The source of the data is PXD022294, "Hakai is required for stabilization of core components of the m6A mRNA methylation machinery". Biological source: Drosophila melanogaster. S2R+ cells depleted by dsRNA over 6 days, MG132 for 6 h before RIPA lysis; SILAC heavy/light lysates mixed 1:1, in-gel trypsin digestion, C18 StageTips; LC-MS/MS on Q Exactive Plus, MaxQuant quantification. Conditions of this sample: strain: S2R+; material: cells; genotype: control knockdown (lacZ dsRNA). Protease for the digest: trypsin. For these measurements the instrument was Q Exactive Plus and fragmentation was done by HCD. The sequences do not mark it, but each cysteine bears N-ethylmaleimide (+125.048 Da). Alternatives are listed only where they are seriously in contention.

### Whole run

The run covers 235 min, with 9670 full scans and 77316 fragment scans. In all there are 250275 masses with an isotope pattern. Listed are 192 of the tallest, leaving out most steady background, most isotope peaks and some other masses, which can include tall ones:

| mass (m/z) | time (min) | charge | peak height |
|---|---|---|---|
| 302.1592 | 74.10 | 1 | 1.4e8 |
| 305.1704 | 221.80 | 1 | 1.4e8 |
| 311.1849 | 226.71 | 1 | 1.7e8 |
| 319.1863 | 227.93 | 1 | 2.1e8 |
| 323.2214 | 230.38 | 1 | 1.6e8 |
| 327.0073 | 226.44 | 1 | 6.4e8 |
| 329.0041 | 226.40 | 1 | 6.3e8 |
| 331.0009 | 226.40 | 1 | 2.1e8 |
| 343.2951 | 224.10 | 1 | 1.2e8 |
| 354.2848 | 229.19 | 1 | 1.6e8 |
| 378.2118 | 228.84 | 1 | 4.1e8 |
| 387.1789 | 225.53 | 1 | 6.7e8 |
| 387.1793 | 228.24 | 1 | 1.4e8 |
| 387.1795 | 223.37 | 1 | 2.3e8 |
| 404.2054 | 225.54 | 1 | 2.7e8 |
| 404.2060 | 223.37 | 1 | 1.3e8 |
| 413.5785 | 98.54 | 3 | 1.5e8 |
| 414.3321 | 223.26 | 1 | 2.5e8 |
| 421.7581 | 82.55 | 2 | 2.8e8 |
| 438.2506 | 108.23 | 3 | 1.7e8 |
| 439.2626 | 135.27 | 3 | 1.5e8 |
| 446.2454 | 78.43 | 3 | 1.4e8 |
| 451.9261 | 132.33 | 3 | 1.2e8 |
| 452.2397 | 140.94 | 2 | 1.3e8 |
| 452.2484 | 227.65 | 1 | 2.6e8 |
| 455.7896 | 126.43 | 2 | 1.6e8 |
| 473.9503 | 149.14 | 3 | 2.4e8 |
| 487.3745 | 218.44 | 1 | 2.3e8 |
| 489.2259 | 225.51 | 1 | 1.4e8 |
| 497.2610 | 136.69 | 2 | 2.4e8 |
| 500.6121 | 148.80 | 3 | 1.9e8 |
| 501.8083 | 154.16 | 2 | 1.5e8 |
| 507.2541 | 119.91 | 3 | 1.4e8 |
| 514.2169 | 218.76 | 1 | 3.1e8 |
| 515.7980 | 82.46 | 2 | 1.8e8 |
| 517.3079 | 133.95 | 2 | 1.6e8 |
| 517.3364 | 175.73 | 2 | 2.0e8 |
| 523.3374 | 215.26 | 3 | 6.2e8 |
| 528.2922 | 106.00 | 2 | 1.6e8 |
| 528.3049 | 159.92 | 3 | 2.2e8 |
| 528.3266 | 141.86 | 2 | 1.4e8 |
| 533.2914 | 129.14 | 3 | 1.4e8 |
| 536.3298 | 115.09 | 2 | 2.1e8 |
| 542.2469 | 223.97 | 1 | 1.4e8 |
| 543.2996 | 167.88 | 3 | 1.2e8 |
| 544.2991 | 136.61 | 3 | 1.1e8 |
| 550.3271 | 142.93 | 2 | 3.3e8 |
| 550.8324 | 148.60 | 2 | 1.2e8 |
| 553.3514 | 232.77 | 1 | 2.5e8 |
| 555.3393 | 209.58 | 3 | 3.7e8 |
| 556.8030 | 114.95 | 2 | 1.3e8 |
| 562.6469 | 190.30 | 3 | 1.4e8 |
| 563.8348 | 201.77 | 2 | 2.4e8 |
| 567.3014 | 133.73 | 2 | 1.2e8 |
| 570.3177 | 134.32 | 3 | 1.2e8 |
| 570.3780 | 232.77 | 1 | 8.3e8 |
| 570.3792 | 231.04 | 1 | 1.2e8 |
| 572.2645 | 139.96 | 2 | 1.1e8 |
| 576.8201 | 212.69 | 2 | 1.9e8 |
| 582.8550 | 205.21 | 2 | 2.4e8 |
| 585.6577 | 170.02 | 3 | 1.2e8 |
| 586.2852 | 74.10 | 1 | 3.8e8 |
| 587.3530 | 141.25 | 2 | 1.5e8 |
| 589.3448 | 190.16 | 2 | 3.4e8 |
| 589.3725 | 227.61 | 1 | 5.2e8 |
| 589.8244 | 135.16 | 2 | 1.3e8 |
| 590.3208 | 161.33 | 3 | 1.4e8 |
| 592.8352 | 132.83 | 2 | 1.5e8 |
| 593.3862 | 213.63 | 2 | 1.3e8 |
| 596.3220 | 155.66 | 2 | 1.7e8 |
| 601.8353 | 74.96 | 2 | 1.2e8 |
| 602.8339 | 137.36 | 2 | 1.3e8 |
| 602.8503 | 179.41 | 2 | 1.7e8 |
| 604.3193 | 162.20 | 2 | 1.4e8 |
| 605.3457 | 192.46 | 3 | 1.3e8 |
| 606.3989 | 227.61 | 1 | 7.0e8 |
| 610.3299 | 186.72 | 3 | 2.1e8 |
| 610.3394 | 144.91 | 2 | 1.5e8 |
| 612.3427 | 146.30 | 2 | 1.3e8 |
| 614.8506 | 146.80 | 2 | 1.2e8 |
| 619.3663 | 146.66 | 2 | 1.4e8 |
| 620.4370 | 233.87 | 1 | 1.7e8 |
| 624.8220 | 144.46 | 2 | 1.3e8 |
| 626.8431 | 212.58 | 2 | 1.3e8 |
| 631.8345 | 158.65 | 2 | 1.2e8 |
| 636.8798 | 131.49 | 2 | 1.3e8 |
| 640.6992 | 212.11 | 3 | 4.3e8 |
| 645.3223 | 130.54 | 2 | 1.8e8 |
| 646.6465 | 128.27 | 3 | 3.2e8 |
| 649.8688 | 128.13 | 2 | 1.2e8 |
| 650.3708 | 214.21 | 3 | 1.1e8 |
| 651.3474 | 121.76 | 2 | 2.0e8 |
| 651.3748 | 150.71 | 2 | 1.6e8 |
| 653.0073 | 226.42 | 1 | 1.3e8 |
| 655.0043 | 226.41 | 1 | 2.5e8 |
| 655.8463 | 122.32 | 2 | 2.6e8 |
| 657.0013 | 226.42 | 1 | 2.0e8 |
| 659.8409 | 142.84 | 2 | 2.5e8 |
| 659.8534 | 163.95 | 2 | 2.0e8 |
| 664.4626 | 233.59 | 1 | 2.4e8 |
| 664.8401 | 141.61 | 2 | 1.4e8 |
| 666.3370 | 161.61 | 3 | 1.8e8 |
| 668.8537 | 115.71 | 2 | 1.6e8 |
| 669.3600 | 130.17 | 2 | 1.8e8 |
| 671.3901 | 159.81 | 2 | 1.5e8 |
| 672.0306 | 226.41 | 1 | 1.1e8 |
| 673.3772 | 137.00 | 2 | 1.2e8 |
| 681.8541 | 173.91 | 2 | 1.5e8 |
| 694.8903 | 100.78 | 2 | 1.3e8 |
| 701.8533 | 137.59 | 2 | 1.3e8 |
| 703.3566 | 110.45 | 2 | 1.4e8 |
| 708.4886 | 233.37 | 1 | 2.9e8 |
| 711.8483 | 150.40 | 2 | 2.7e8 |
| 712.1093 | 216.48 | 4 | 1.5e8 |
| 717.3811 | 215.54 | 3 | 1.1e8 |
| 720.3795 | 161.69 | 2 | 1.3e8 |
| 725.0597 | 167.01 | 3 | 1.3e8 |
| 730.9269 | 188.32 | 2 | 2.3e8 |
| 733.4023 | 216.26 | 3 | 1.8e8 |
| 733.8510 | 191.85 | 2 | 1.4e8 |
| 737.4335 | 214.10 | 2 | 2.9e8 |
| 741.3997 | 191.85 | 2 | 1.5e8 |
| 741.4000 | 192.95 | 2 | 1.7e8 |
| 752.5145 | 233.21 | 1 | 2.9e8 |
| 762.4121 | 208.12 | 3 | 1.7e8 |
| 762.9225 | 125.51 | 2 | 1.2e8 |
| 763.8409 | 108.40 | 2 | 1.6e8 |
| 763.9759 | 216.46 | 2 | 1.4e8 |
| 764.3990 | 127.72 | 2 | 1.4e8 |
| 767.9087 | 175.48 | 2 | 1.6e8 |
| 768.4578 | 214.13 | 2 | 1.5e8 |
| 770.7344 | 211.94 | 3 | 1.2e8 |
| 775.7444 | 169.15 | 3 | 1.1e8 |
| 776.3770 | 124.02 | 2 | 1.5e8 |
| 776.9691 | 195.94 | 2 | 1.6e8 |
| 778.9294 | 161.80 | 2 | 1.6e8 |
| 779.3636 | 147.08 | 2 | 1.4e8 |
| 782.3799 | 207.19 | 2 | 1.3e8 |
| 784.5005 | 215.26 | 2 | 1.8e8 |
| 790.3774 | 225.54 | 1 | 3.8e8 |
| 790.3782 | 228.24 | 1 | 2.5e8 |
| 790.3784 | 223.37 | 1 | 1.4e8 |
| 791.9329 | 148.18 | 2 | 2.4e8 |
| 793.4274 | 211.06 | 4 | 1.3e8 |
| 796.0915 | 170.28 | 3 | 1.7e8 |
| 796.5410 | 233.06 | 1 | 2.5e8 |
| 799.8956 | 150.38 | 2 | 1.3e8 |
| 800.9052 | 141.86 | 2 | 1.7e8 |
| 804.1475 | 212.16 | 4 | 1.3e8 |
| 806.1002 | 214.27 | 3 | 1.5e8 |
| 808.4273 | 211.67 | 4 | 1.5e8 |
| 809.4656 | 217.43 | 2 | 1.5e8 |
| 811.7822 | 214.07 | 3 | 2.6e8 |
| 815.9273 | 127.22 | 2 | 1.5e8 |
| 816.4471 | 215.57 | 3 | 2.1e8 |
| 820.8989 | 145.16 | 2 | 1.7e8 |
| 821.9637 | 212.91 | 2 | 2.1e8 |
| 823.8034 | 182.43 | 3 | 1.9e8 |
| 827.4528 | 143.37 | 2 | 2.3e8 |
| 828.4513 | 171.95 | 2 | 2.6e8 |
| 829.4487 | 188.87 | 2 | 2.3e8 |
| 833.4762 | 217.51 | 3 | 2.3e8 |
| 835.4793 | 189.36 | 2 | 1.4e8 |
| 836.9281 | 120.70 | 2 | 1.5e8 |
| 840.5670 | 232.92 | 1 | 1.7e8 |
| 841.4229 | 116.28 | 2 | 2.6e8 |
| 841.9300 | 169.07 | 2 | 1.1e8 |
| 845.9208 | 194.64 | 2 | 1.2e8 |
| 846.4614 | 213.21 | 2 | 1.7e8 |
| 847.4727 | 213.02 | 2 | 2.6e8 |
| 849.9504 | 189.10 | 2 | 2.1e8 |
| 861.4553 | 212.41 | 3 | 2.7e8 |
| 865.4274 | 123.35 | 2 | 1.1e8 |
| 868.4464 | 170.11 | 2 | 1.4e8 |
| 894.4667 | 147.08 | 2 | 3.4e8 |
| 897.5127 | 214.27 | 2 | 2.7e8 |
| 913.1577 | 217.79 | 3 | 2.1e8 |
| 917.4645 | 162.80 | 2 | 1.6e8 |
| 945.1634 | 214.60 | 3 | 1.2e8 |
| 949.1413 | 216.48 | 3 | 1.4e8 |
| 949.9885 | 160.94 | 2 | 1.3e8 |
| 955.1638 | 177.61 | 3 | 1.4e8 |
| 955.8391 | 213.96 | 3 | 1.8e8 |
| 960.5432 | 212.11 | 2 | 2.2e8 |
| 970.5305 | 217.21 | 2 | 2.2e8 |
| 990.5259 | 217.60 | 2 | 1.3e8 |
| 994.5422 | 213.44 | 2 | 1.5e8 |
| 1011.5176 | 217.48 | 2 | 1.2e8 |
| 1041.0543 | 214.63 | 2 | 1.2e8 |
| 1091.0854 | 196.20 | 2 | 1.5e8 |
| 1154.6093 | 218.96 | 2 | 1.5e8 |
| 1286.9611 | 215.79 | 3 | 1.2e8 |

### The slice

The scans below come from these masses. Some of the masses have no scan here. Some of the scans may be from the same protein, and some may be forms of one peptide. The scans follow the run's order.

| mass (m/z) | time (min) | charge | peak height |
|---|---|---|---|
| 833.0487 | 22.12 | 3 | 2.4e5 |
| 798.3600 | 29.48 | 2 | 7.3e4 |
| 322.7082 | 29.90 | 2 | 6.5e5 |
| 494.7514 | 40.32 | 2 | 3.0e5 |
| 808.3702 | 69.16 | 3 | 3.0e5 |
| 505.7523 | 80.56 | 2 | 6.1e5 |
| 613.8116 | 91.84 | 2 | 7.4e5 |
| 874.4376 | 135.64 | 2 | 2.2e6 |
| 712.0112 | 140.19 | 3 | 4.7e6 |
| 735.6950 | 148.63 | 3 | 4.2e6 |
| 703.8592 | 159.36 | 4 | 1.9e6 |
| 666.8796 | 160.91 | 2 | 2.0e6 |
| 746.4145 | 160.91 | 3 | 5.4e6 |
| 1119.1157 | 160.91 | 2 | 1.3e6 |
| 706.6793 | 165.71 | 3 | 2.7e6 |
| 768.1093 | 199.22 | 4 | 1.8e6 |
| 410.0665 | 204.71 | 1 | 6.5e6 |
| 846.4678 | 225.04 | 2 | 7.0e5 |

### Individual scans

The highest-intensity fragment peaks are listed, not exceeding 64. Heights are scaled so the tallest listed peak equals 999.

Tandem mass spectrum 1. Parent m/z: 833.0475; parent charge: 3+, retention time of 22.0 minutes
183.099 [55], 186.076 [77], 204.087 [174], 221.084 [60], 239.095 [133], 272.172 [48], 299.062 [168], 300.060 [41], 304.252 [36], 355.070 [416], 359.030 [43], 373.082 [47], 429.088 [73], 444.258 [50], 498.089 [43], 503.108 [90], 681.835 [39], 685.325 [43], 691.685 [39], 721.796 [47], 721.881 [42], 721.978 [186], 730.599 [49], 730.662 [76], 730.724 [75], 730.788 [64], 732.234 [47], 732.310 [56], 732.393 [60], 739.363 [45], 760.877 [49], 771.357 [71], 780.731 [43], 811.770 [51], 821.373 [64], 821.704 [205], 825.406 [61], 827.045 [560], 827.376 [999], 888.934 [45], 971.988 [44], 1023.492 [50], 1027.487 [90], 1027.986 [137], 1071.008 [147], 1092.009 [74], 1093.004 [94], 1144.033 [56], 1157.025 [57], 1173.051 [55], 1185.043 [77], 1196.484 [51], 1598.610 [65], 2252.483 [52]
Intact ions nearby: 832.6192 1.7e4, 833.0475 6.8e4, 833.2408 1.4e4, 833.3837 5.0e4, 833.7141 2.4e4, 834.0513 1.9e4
Best match: unassigned

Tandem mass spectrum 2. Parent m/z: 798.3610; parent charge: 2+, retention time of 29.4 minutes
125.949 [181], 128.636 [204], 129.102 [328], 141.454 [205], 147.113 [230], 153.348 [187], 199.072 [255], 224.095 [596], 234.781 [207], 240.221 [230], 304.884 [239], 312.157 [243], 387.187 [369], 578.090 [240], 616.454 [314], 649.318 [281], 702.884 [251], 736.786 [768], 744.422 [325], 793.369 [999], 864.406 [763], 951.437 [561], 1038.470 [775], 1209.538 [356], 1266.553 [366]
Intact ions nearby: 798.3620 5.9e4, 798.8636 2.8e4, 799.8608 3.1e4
Best match: ESLGGNSSAGSSTDQAK (very strong)
From: Ubiquitin carboxyl-terminal hydrolase 36 (scny, Q9VRP5)
Matched peaks: 129.102: y1-H2O, 147.113: y1, 199.072: b2-H2O, 312.157: b3-H2O, 387.187: b4, 649.318: y6, 793.369: y8, 864.406: y9, 951.437: y10, 1038.470: y11, 1209.538: y13, 1266.553: y14

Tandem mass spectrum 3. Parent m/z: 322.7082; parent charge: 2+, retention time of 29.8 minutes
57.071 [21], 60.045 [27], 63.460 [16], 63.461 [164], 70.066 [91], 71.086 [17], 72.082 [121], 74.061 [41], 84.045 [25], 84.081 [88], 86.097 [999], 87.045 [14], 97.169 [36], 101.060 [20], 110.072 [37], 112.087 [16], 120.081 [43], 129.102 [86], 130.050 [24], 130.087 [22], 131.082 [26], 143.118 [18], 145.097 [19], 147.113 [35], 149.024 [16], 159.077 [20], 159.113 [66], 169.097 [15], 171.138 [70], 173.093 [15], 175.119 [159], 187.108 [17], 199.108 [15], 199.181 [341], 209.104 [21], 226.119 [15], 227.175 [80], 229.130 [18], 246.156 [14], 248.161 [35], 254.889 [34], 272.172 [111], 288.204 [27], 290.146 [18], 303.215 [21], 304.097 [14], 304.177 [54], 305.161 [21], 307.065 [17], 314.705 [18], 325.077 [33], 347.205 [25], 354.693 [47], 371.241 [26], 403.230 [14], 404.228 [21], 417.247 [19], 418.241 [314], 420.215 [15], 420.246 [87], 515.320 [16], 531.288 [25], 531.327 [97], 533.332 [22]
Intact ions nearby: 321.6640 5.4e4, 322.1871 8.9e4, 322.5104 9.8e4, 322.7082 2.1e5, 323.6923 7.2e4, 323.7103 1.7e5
Best match: no peptide assigned

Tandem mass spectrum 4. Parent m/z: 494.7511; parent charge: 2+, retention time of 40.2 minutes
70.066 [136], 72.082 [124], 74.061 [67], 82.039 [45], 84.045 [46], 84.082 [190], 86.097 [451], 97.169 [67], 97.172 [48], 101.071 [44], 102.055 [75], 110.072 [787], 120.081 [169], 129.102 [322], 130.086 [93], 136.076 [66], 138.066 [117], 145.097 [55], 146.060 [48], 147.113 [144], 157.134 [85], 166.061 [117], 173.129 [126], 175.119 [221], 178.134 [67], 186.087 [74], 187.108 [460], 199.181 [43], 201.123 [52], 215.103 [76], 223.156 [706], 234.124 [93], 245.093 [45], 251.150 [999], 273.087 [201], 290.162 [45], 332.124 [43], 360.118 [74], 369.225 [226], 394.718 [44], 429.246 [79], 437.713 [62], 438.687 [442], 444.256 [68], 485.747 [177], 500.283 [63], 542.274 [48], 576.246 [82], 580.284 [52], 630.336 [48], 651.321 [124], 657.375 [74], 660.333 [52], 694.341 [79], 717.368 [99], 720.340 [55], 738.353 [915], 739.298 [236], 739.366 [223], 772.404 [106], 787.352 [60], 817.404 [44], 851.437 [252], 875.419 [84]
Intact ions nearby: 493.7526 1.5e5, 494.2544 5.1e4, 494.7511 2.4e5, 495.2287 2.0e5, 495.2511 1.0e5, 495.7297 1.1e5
Best match: HLSAGGGFSR (very strong)
From: Ubiquitin carboxyl-terminal hydrolase 36 (scny, Q9VRP5)
Matched peaks: 86.097: Imm-L/I, 110.072: Imm-H, 120.081: Imm-F, 173.129: internal-LS-CO, 175.119: y1, 186.087: internal-AGG, 201.123: internal-LS, 223.156: a2, 251.150: b2, 485.747: p-H2O²⁺, 580.284: b7, 651.321: y7, 720.340: y8-H2O, 738.353: y8, 851.437: y9

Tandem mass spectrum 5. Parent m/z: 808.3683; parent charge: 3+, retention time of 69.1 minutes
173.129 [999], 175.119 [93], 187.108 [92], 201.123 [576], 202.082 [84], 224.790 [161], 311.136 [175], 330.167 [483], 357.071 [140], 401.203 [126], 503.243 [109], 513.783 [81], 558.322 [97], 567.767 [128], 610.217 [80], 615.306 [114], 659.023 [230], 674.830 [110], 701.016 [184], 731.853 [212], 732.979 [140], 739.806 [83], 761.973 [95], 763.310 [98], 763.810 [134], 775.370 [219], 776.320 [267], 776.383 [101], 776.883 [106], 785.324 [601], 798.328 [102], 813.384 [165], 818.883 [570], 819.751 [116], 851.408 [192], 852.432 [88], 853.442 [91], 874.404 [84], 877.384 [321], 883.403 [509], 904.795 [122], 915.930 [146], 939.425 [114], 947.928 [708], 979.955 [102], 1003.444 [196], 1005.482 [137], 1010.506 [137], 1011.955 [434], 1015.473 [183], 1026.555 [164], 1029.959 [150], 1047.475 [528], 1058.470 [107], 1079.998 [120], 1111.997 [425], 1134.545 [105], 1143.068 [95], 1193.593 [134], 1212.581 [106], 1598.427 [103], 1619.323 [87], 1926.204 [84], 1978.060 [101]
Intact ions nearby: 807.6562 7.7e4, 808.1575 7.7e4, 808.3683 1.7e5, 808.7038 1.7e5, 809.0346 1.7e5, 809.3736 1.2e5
Best match: SLEAQEESSNTLEKPM[+15.9949]ENQSR (very strong)
From: Aftiphilin, isoform E (Afti, A0A4D6K2J4)
Matched peaks: 173.129: a2, 175.119: y1, 201.123: b2, 202.082: internal-SN, 330.167: b3, 401.203: b4, 503.243: y8²⁺, 567.767: y9²⁺, 615.306: y10-H2O²⁺, 674.830: y11²⁺, 731.853: y12²⁺, 763.310: y6-NH3, 775.370: y13²⁺, 813.384: b15-H2O²⁺, 818.883: y14²⁺, 851.408: y15-CH4SO²⁺, 874.404: y15-H2O²⁺, 877.384: y7, 883.403: y15²⁺, 915.930: y16-CH4SO²⁺, 947.928: y16²⁺, 979.955: y17-CH4SO²⁺, 1003.444: y17-NH3²⁺, 1005.482: y8, 1011.955: y17²⁺, 1015.473: y18-CH4SO²⁺, 1047.475: y18²⁺, 1079.998: y19-CH4SO²⁺, 1111.997: y19²⁺

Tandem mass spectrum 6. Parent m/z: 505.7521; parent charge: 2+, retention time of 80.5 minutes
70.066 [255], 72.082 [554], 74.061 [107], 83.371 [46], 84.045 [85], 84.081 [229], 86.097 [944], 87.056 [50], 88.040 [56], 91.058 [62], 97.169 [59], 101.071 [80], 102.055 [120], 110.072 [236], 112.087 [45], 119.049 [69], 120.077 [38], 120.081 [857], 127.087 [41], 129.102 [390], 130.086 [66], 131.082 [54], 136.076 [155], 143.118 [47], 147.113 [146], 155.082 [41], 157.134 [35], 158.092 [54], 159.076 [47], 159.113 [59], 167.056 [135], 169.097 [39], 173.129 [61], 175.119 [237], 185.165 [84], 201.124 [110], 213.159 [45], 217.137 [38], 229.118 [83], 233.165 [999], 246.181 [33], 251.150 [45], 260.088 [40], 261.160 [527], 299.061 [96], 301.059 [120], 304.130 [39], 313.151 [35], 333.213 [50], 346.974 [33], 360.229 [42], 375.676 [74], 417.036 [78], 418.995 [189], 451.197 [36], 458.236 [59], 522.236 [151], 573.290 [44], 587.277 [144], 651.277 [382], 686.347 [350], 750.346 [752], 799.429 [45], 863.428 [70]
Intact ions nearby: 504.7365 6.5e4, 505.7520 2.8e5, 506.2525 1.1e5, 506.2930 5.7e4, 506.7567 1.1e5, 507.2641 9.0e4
Best match: FLVEAM[+15.9949]ER (very strong)
From: Ubiquitin carboxyl-terminal hydrolase 36 (scny, Q9VRP5)
Matched peaks: 72.082: Imm-V, 84.045: Imm-E-H2O, 86.097: Imm-L/I, 102.055: Imm-E, 112.087: Imm-R-NH3, 120.081: Imm-F, 158.092: y1-NH3, 175.119: y1, 185.165: internal-LV-CO, 201.124: internal-VE-CO, 213.159: internal-LV, 229.118: internal-VE, 233.165: a2, 261.160: b2, 360.229: b3, 375.676: y6²⁺, 451.197: y3, 458.236: y4-CH4SO, 522.236: y4, 587.277: y5-CH4SO, 651.277: y5, 686.347: y6-CH4SO, 750.346: y6, 799.429: y7-CH4SO, 863.428: y7

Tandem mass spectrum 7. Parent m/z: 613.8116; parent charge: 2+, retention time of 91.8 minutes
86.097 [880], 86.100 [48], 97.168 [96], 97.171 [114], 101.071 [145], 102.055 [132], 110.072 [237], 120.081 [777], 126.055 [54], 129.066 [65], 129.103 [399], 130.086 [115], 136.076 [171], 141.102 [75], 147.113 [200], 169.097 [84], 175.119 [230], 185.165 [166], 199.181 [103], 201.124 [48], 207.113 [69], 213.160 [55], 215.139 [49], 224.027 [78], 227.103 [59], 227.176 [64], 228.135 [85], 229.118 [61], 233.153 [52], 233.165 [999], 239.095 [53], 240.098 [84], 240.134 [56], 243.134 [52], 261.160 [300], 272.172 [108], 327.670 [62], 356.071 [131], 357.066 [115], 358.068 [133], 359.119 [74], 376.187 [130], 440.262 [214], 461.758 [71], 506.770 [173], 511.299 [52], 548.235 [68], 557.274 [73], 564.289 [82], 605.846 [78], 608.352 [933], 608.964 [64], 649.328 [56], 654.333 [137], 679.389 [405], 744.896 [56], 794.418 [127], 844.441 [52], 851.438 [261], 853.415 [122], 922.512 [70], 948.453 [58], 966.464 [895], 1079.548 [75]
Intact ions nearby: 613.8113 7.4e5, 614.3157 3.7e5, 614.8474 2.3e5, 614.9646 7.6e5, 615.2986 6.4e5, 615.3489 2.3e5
Best match: FLDGDAPAPAPR (very strong)
From: APC-like, isoform A (Apc, Q9VAS9)
Matched peaks: 86.097: Imm-L/I, 120.081: Imm-F, 141.102: internal-AP-CO, 169.097: internal-AP, 175.119: y1, 201.124: internal-LD-CO, 229.118: internal-LD, 233.165: a2, 240.134: internal-APA, 261.160: b2, 272.172: y2, 359.119: internal-DGDA, 376.187: b3, 440.262: y4, 511.299: y5, 548.235: b5, 608.352: y6, 679.389: y7, 794.418: y8, 851.438: y9, 948.453: y10-H2O, 966.464: y10, 1079.548: y11

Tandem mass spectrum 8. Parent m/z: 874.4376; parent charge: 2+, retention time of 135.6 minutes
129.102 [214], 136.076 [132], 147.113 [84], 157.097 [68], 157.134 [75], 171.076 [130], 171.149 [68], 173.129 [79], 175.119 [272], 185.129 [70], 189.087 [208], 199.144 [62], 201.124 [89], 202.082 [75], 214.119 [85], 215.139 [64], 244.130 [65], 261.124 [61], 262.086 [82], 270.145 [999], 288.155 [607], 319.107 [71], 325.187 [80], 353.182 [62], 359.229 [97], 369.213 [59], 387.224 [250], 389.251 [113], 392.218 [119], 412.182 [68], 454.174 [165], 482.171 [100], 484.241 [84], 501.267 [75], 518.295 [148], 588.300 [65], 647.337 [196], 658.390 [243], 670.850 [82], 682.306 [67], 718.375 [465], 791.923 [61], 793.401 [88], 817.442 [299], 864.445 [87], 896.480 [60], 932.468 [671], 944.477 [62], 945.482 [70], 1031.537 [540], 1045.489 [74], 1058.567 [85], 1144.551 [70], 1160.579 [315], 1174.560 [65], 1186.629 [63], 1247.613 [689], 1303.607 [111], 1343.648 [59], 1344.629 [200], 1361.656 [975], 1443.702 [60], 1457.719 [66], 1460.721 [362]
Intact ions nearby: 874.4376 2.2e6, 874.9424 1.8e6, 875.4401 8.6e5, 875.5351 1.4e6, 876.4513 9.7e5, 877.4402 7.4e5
Best match: STVVNSEVDVAEETIR (very strong)
From: APC-like, isoform A (Apc, Q9VAS9)
Matched peaks: 171.076: b2-H2O, 171.149: internal-VV-CO, 173.129: internal-TV-CO, 175.119: y1, 189.087: b2, 199.144: internal-VV, 201.124: internal-TV, 202.082: internal-NS, 214.119: internal-VN, 215.139: internal-TI, 270.145: b3-H2O, 288.155: b3, 359.229: a4, 369.213: b4-H2O, 387.224: b4, 389.251: y3, 484.241: b5-NH3, 501.267: b5, 518.295: y4, 588.300: b6, 647.337: y5, 718.375: y6, 817.442: y7, 932.468: y8, 1031.537: y9, 1160.579: y10, 1247.613: y11, 1343.648: y12-H2O, 1344.629: y12-NH3, 1361.656: y12, 1443.702: y13-NH3, 1460.721: y13

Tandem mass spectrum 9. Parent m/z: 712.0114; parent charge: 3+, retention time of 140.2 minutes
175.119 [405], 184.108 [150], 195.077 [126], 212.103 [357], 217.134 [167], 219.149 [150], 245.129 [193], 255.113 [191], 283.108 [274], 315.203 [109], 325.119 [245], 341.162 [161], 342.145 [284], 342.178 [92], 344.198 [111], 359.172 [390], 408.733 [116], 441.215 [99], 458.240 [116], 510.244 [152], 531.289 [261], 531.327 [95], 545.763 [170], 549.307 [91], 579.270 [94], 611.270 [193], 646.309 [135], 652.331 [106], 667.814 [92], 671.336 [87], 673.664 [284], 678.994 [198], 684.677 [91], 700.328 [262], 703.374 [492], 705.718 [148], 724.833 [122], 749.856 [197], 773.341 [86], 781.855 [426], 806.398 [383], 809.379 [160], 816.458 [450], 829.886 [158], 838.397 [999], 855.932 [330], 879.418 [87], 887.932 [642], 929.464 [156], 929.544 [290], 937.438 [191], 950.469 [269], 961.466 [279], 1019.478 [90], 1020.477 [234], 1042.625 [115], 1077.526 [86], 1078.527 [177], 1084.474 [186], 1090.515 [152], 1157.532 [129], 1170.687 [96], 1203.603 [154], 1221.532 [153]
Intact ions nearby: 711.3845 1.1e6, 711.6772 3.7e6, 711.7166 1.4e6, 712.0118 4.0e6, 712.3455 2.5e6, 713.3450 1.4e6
Best match: NPFVLNNLHM[+15.9949]QYDIQDR with an M+1 precursor (very strong)
From: Inositol hexakisphosphate and diphosphoinositol-pentakisphosphate kinase (l(1)G0196, Q9VR59)
Matched peaks: 175.119: y1, 184.108: a2, 195.077: b2-NH3, 212.103: b2, 217.134: internal-PF-CO, 245.129: internal-PF, 341.162: b3-H2O, 342.145: b3-NH3, 342.178: internal-LNN, 344.198: internal-PFV, 359.172: b3, 441.215: b4-NH3, 458.240: b4, 531.289: y4, 579.270: y9-CH4SO²⁺, 611.270: y9²⁺, 667.814: y10²⁺, 673.664: y16³⁺, 724.833: y11²⁺, 749.856: y12-CH4SO²⁺, 773.341: y12-NH3²⁺, 781.855: y12²⁺, 806.398: y13-CH4SO²⁺, 809.379: y6, 829.886: y13-NH3²⁺, 838.397: y13²⁺, 855.932: y14-CH4SO²⁺, 879.418: y14-NH3²⁺, 887.932: y14²⁺, 929.464: y15-CH4SO²⁺, 937.438: y7, 961.466: y15²⁺, 1020.477: y8-CH4SO, 1084.474: y8, 1157.532: y9-CH4SO, 1221.532: y9

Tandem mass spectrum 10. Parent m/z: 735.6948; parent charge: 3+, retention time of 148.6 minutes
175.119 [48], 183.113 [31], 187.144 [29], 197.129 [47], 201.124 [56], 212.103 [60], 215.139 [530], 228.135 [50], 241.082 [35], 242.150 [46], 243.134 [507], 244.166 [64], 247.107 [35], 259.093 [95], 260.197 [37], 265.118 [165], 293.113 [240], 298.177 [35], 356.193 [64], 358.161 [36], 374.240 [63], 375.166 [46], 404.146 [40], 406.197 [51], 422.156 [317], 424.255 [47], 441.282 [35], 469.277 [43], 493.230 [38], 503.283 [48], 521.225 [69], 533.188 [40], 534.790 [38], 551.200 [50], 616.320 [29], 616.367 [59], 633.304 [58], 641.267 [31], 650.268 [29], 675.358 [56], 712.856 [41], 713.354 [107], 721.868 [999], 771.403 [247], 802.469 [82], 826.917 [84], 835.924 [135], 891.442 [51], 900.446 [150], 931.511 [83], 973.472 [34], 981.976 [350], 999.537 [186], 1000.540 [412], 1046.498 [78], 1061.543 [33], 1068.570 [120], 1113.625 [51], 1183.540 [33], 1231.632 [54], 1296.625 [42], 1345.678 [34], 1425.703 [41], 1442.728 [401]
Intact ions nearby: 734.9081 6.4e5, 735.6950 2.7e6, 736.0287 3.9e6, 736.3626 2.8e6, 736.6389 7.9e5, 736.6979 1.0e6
Best match: IEYEEVPNYHESVLENLK (very strong)
From: Ubiquitin carboxyl-terminal hydrolase 36 (scny, Q9VRP5)
Matched peaks: 197.129: internal-VP, 212.103: internal-PN, 215.139: a2, 241.082: internal-EE-H2O, 243.134: b2, 259.093: internal-EE, 260.197: y2, 265.118: internal-EY-CO, 293.113: internal-EY, 358.161: internal-EEV, 374.240: y3, 375.166: internal-PNY, 404.146: internal-EYE-H2O, 406.197: b3, 422.156: internal-EYE, 503.283: y4, 521.225: internal-YEEV, 534.790: y9²⁺, 551.200: internal-EYEE, 616.320: y10²⁺, 616.367: y5, 641.267: internal-PNYHE, 712.856: y12-H2O²⁺, 713.354: y12-NH3²⁺, 721.868: y12²⁺, 771.403: y13²⁺, 802.469: y7, 826.917: y14-H2O²⁺, 835.924: y14²⁺, 891.442: y15-H2O²⁺, 900.446: y15²⁺, 931.511: y8, 973.472: y16-NH3²⁺, 981.976: y16²⁺, 1046.498: y17²⁺, 1068.570: y9, 1231.632: y10, 1345.678: y11, 1425.703: y12-NH3, 1442.728: y12
Probably co-isolated: GGIQLPVQPQAGFR, charge 2, m/z 734.41; its peaks: 175.119: y1, 228.135: b3, 356.193: b4, 469.277: b5, 675.358: y6, 999.537: y9

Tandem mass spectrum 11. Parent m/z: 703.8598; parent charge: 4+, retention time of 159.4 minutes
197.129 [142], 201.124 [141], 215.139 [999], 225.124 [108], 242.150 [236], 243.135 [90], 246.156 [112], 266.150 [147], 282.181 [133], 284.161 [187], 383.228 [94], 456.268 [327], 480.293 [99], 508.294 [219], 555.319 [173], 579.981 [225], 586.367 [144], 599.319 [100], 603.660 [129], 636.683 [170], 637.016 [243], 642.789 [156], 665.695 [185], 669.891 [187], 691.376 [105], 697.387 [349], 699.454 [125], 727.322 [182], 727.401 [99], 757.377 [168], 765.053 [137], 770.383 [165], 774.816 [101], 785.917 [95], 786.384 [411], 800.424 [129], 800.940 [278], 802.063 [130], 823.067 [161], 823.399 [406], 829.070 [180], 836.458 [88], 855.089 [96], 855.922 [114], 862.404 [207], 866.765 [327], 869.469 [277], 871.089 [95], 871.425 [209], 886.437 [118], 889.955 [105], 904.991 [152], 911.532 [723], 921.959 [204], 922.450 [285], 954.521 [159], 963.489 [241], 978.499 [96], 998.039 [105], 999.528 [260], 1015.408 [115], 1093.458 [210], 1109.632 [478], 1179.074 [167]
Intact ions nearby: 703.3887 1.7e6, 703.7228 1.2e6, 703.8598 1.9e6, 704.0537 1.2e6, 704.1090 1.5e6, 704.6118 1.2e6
Best match: TLLQSGGEAIADDSDRHPLAAISSLM[+15.9949]K (strong)
From: APC-like, isoform A (Apc, Q9VAS9)
Matched peaks: 197.129: b2-H2O, 215.139: b2, 282.181: internal-PLA, 757.377: y22³⁺, 829.070: y24³⁺, 836.458: y8, 866.765: y25³⁺, 886.437: y16²⁺, 889.955: y17-CH4SO²⁺, 921.959: y17²⁺, 978.499: y18²⁺, 1179.074: y23²⁺
Probably co-isolated: ISVAHFDTKPTPDIINALR, charge 3, m/z 703.39; its peaks: 201.124: b2, 586.367: y5, 699.454: y6, 770.383: b7, 911.532: y8, 999.528: b9, 1109.632: y10

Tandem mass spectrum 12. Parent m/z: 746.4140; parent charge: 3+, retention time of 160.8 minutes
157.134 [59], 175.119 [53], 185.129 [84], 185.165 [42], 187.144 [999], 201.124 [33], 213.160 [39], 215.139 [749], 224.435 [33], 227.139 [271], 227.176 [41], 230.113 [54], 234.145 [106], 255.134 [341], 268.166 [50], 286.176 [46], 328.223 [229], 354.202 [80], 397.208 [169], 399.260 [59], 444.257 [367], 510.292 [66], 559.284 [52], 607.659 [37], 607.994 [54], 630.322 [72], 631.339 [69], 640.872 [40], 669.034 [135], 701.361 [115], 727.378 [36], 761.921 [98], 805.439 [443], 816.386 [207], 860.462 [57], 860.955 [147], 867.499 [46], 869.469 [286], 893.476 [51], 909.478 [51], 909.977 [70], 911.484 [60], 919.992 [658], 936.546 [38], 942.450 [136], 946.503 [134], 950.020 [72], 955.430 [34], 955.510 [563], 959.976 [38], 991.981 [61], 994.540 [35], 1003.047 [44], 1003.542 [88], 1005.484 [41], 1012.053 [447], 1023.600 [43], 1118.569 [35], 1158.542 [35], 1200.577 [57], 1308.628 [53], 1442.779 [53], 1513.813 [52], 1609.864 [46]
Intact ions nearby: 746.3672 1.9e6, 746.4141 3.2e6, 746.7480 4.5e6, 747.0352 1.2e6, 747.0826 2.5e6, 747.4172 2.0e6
Best match: TLLATQSNQSAVRPFLIYSK (very strong)
From: Ubiquitin carboxyl-terminal hydrolase 36 (scny, Q9VRP5)
Matched peaks: 157.134: internal-LA-CO, 185.129: internal-LA, 187.144: a2, 215.139: b2, 227.176: internal-LL, 230.113: internal-TQ, 234.145: y2, 268.166: internal-LAT-H2O, 286.176: internal-LAT, 328.223: b3, 397.208: y3, 399.260: b4, 510.292: y4, 640.872: y11²⁺, 761.921: y13²⁺, 805.439: y14²⁺, 860.462: y15-H2O²⁺, 860.955: y15-NH3²⁺, 867.499: y7, 869.469: y15²⁺, 911.484: y16-NH3²⁺, 919.992: y16²⁺, 946.503: y17-H2O²⁺, 955.510: y17²⁺, 1003.047: y18-H2O²⁺, 1003.542: y18-NH3²⁺, 1012.053: y18²⁺, 1023.600: y8, 1609.864: y14

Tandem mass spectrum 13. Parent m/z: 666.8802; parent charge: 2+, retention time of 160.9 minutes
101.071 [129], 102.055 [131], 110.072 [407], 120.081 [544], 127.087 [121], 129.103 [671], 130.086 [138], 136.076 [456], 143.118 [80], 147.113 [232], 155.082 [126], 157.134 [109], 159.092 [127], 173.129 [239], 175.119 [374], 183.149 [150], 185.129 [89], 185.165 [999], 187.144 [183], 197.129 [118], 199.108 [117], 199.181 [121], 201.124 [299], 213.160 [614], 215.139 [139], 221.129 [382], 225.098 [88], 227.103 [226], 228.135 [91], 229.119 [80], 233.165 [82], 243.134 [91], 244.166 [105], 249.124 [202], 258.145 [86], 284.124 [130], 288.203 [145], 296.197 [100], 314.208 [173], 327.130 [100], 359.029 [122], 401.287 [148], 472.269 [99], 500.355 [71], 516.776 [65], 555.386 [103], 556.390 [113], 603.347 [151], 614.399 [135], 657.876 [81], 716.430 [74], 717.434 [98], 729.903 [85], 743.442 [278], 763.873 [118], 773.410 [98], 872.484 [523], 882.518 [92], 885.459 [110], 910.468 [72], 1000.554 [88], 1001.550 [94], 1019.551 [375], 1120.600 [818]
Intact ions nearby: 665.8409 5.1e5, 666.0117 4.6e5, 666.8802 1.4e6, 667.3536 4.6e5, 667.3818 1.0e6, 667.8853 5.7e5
Best match: LVTFEENVILR (very strong)
From: Inositol hexakisphosphate and diphosphoinositol-pentakisphosphate kinase (l(1)G0196, Q9VR59)
Matched peaks: 102.055: Imm-E, 120.081: Imm-F, 173.129: internal-VT-CO, 175.119: y1, 185.165: a2, 201.124: internal-VT, 213.160: b2, 221.129: internal-TF-CO, 249.124: internal-TF, 288.203: y2, 296.197: b3-H2O, 314.208: b3, 401.287: y3, 500.355: y4, 614.399: y5, 657.876: p-H2O²⁺, 743.442: y6, 872.484: y7, 1001.550: y8-H2O, 1019.551: y8, 1120.600: y9

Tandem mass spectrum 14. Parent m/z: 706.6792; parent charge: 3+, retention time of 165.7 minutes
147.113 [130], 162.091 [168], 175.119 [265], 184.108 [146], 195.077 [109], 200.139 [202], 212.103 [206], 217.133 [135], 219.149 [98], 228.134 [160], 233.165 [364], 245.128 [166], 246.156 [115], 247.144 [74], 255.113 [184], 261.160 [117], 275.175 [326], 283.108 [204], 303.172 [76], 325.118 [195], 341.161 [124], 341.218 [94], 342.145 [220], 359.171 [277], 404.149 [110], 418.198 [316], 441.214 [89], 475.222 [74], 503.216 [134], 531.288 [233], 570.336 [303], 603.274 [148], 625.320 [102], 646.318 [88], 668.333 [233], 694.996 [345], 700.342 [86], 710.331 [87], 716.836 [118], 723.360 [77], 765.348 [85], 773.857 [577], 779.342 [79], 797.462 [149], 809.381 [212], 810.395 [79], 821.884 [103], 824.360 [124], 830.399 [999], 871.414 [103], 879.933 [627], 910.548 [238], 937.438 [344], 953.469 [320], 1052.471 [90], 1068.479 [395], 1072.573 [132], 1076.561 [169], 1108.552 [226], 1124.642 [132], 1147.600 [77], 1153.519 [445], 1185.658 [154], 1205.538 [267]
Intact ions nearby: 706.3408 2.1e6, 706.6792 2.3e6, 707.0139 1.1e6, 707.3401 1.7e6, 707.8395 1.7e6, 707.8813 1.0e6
Best match: NPFVLNNLHMQYDIQDR with an M+1 precursor (very strong)
From: Inositol hexakisphosphate and diphosphoinositol-pentakisphosphate kinase (l(1)G0196, Q9VR59)
Matched peaks: 175.119: y1, 184.108: a2, 195.077: b2-NH3, 200.139: internal-LN-CO, 212.103: b2, 217.133: internal-PF-CO, 219.149: internal-FV-CO, 228.134: internal-LN, 245.128: internal-PF, 247.144: internal-FV, 341.161: b3-H2O, 342.145: b3-NH3, 359.171: b3, 441.214: b4-NH3, 531.288: y4, 603.274: y9²⁺, 646.318: y5, 668.333: y16³⁺, 700.342: p-H2O³⁺, 716.836: y11²⁺, 765.348: y12-NH3²⁺, 773.857: y12²⁺, 809.381: y6, 821.884: y13-NH3²⁺, 830.399: y13²⁺, 871.414: y14-NH3²⁺, 879.933: y14²⁺, 937.438: y7, 953.469: y15²⁺, 1068.479: y8, 1205.538: y9

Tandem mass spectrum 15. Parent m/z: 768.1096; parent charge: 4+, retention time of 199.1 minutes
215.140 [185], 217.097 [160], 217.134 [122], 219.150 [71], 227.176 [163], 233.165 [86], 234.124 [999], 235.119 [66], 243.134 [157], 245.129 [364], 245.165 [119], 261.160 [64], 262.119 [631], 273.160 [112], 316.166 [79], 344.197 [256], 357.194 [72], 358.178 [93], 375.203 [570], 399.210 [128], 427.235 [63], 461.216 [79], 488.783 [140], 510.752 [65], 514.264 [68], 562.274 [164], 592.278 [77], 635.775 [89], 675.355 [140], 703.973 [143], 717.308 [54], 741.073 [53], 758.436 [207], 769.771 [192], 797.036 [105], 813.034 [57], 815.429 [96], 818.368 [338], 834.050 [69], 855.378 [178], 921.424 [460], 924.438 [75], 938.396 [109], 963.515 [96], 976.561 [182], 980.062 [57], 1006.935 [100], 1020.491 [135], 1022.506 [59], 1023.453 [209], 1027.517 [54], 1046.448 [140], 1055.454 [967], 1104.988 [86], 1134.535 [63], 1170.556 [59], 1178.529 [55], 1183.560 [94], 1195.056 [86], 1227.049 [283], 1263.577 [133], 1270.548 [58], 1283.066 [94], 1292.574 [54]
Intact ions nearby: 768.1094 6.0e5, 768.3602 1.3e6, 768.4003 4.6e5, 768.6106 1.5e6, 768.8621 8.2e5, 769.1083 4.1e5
Best match: no peptide assigned

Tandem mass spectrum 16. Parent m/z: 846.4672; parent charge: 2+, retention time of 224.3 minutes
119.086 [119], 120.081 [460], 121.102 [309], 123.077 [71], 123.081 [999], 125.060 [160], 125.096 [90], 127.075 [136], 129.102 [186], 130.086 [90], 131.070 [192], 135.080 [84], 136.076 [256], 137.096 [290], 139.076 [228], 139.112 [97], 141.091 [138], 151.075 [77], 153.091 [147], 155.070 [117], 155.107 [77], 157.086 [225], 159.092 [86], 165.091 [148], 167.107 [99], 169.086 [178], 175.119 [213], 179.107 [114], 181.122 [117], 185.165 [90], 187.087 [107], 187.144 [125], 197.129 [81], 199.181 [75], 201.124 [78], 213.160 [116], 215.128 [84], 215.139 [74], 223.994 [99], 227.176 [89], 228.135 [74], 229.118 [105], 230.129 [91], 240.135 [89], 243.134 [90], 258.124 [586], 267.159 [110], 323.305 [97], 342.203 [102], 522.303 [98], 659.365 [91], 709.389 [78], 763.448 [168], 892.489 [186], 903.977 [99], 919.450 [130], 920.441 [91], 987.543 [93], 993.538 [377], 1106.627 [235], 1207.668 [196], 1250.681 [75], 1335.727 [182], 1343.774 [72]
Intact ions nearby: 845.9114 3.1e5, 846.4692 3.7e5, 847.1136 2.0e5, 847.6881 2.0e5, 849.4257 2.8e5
Best match: unidentified
A peptide near this m/z would explain some peaks: AWVQTLTELQAYIR, charge 2, m/z 846.46; its peaks: 175.119: y1, 258.124: b2, 522.303: y4, 763.448: y6, 892.489: y7, 993.538: y8, 1106.627: y9, 1207.668: y10, 1335.727: y11

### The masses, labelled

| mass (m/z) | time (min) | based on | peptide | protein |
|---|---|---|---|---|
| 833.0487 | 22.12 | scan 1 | unknown | - |
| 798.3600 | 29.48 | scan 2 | ESLGGNSSAGSSTDQAK | scny |
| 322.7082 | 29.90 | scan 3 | unknown | - |
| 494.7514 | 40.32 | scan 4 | HLSAGGGFSR | scny |
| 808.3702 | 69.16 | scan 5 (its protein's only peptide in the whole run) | SLEAQEESSNTLEKPM[+15.9949]ENQSR | Afti (rests on one peptide) |
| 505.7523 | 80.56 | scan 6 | FLVEAM[+15.9949]ER | scny |
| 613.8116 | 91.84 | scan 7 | FLDGDAPAPAPR | Apc |
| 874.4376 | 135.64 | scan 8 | STVVNSEVDVAEETIR | Apc |
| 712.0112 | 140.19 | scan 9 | NPFVLNNLHM[+15.9949]QYDIQDR with an M+1 precursor | l(1)G0196 |
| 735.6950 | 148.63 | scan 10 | IEYEEVPNYHESVLENLK | scny |
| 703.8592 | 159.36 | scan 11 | TLLQSGGEAIADDSDRHPLAAISSLM[+15.9949]K | Apc |
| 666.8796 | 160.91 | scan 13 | LVTFEENVILR | l(1)G0196 |
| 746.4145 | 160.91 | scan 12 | TLLATQSNQSAVRPFLIYSK | scny |
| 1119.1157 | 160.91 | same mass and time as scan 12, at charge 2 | TLLATQSNQSAVRPFLIYSK | scny |
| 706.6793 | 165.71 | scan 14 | NPFVLNNLHMQYDIQDR with an M+1 precursor | l(1)G0196 |
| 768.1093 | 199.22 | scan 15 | unknown | - |
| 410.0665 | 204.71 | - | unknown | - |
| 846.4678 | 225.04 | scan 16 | unknown | - |

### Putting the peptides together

- Scans 2, 4, 6, 10 and 12: 5 peptides of Ubiquitin carboxyl-terminal hydrolase 36 (scny, Q9VRP5). These scans cover residues 20-36, 61-78, 227-246, 268-275 and 1018-1027 of its 1038 residues.
- Scans 7, 8 and 11: 3 peptides of APC-like, isoform A (Apc, Q9VAS9). These scans cover residues 184-195, 323-349 and 1130-1145 of its 2417 residues.
- Scans 9, 13 and 14: 2 peptides of Inositol hexakisphosphate and diphosphoinositol-pentakisphosphate kinase (l(1)G0196, Q9VR59). These scans cover residues 98-108 and 141-157 of its 1696 residues.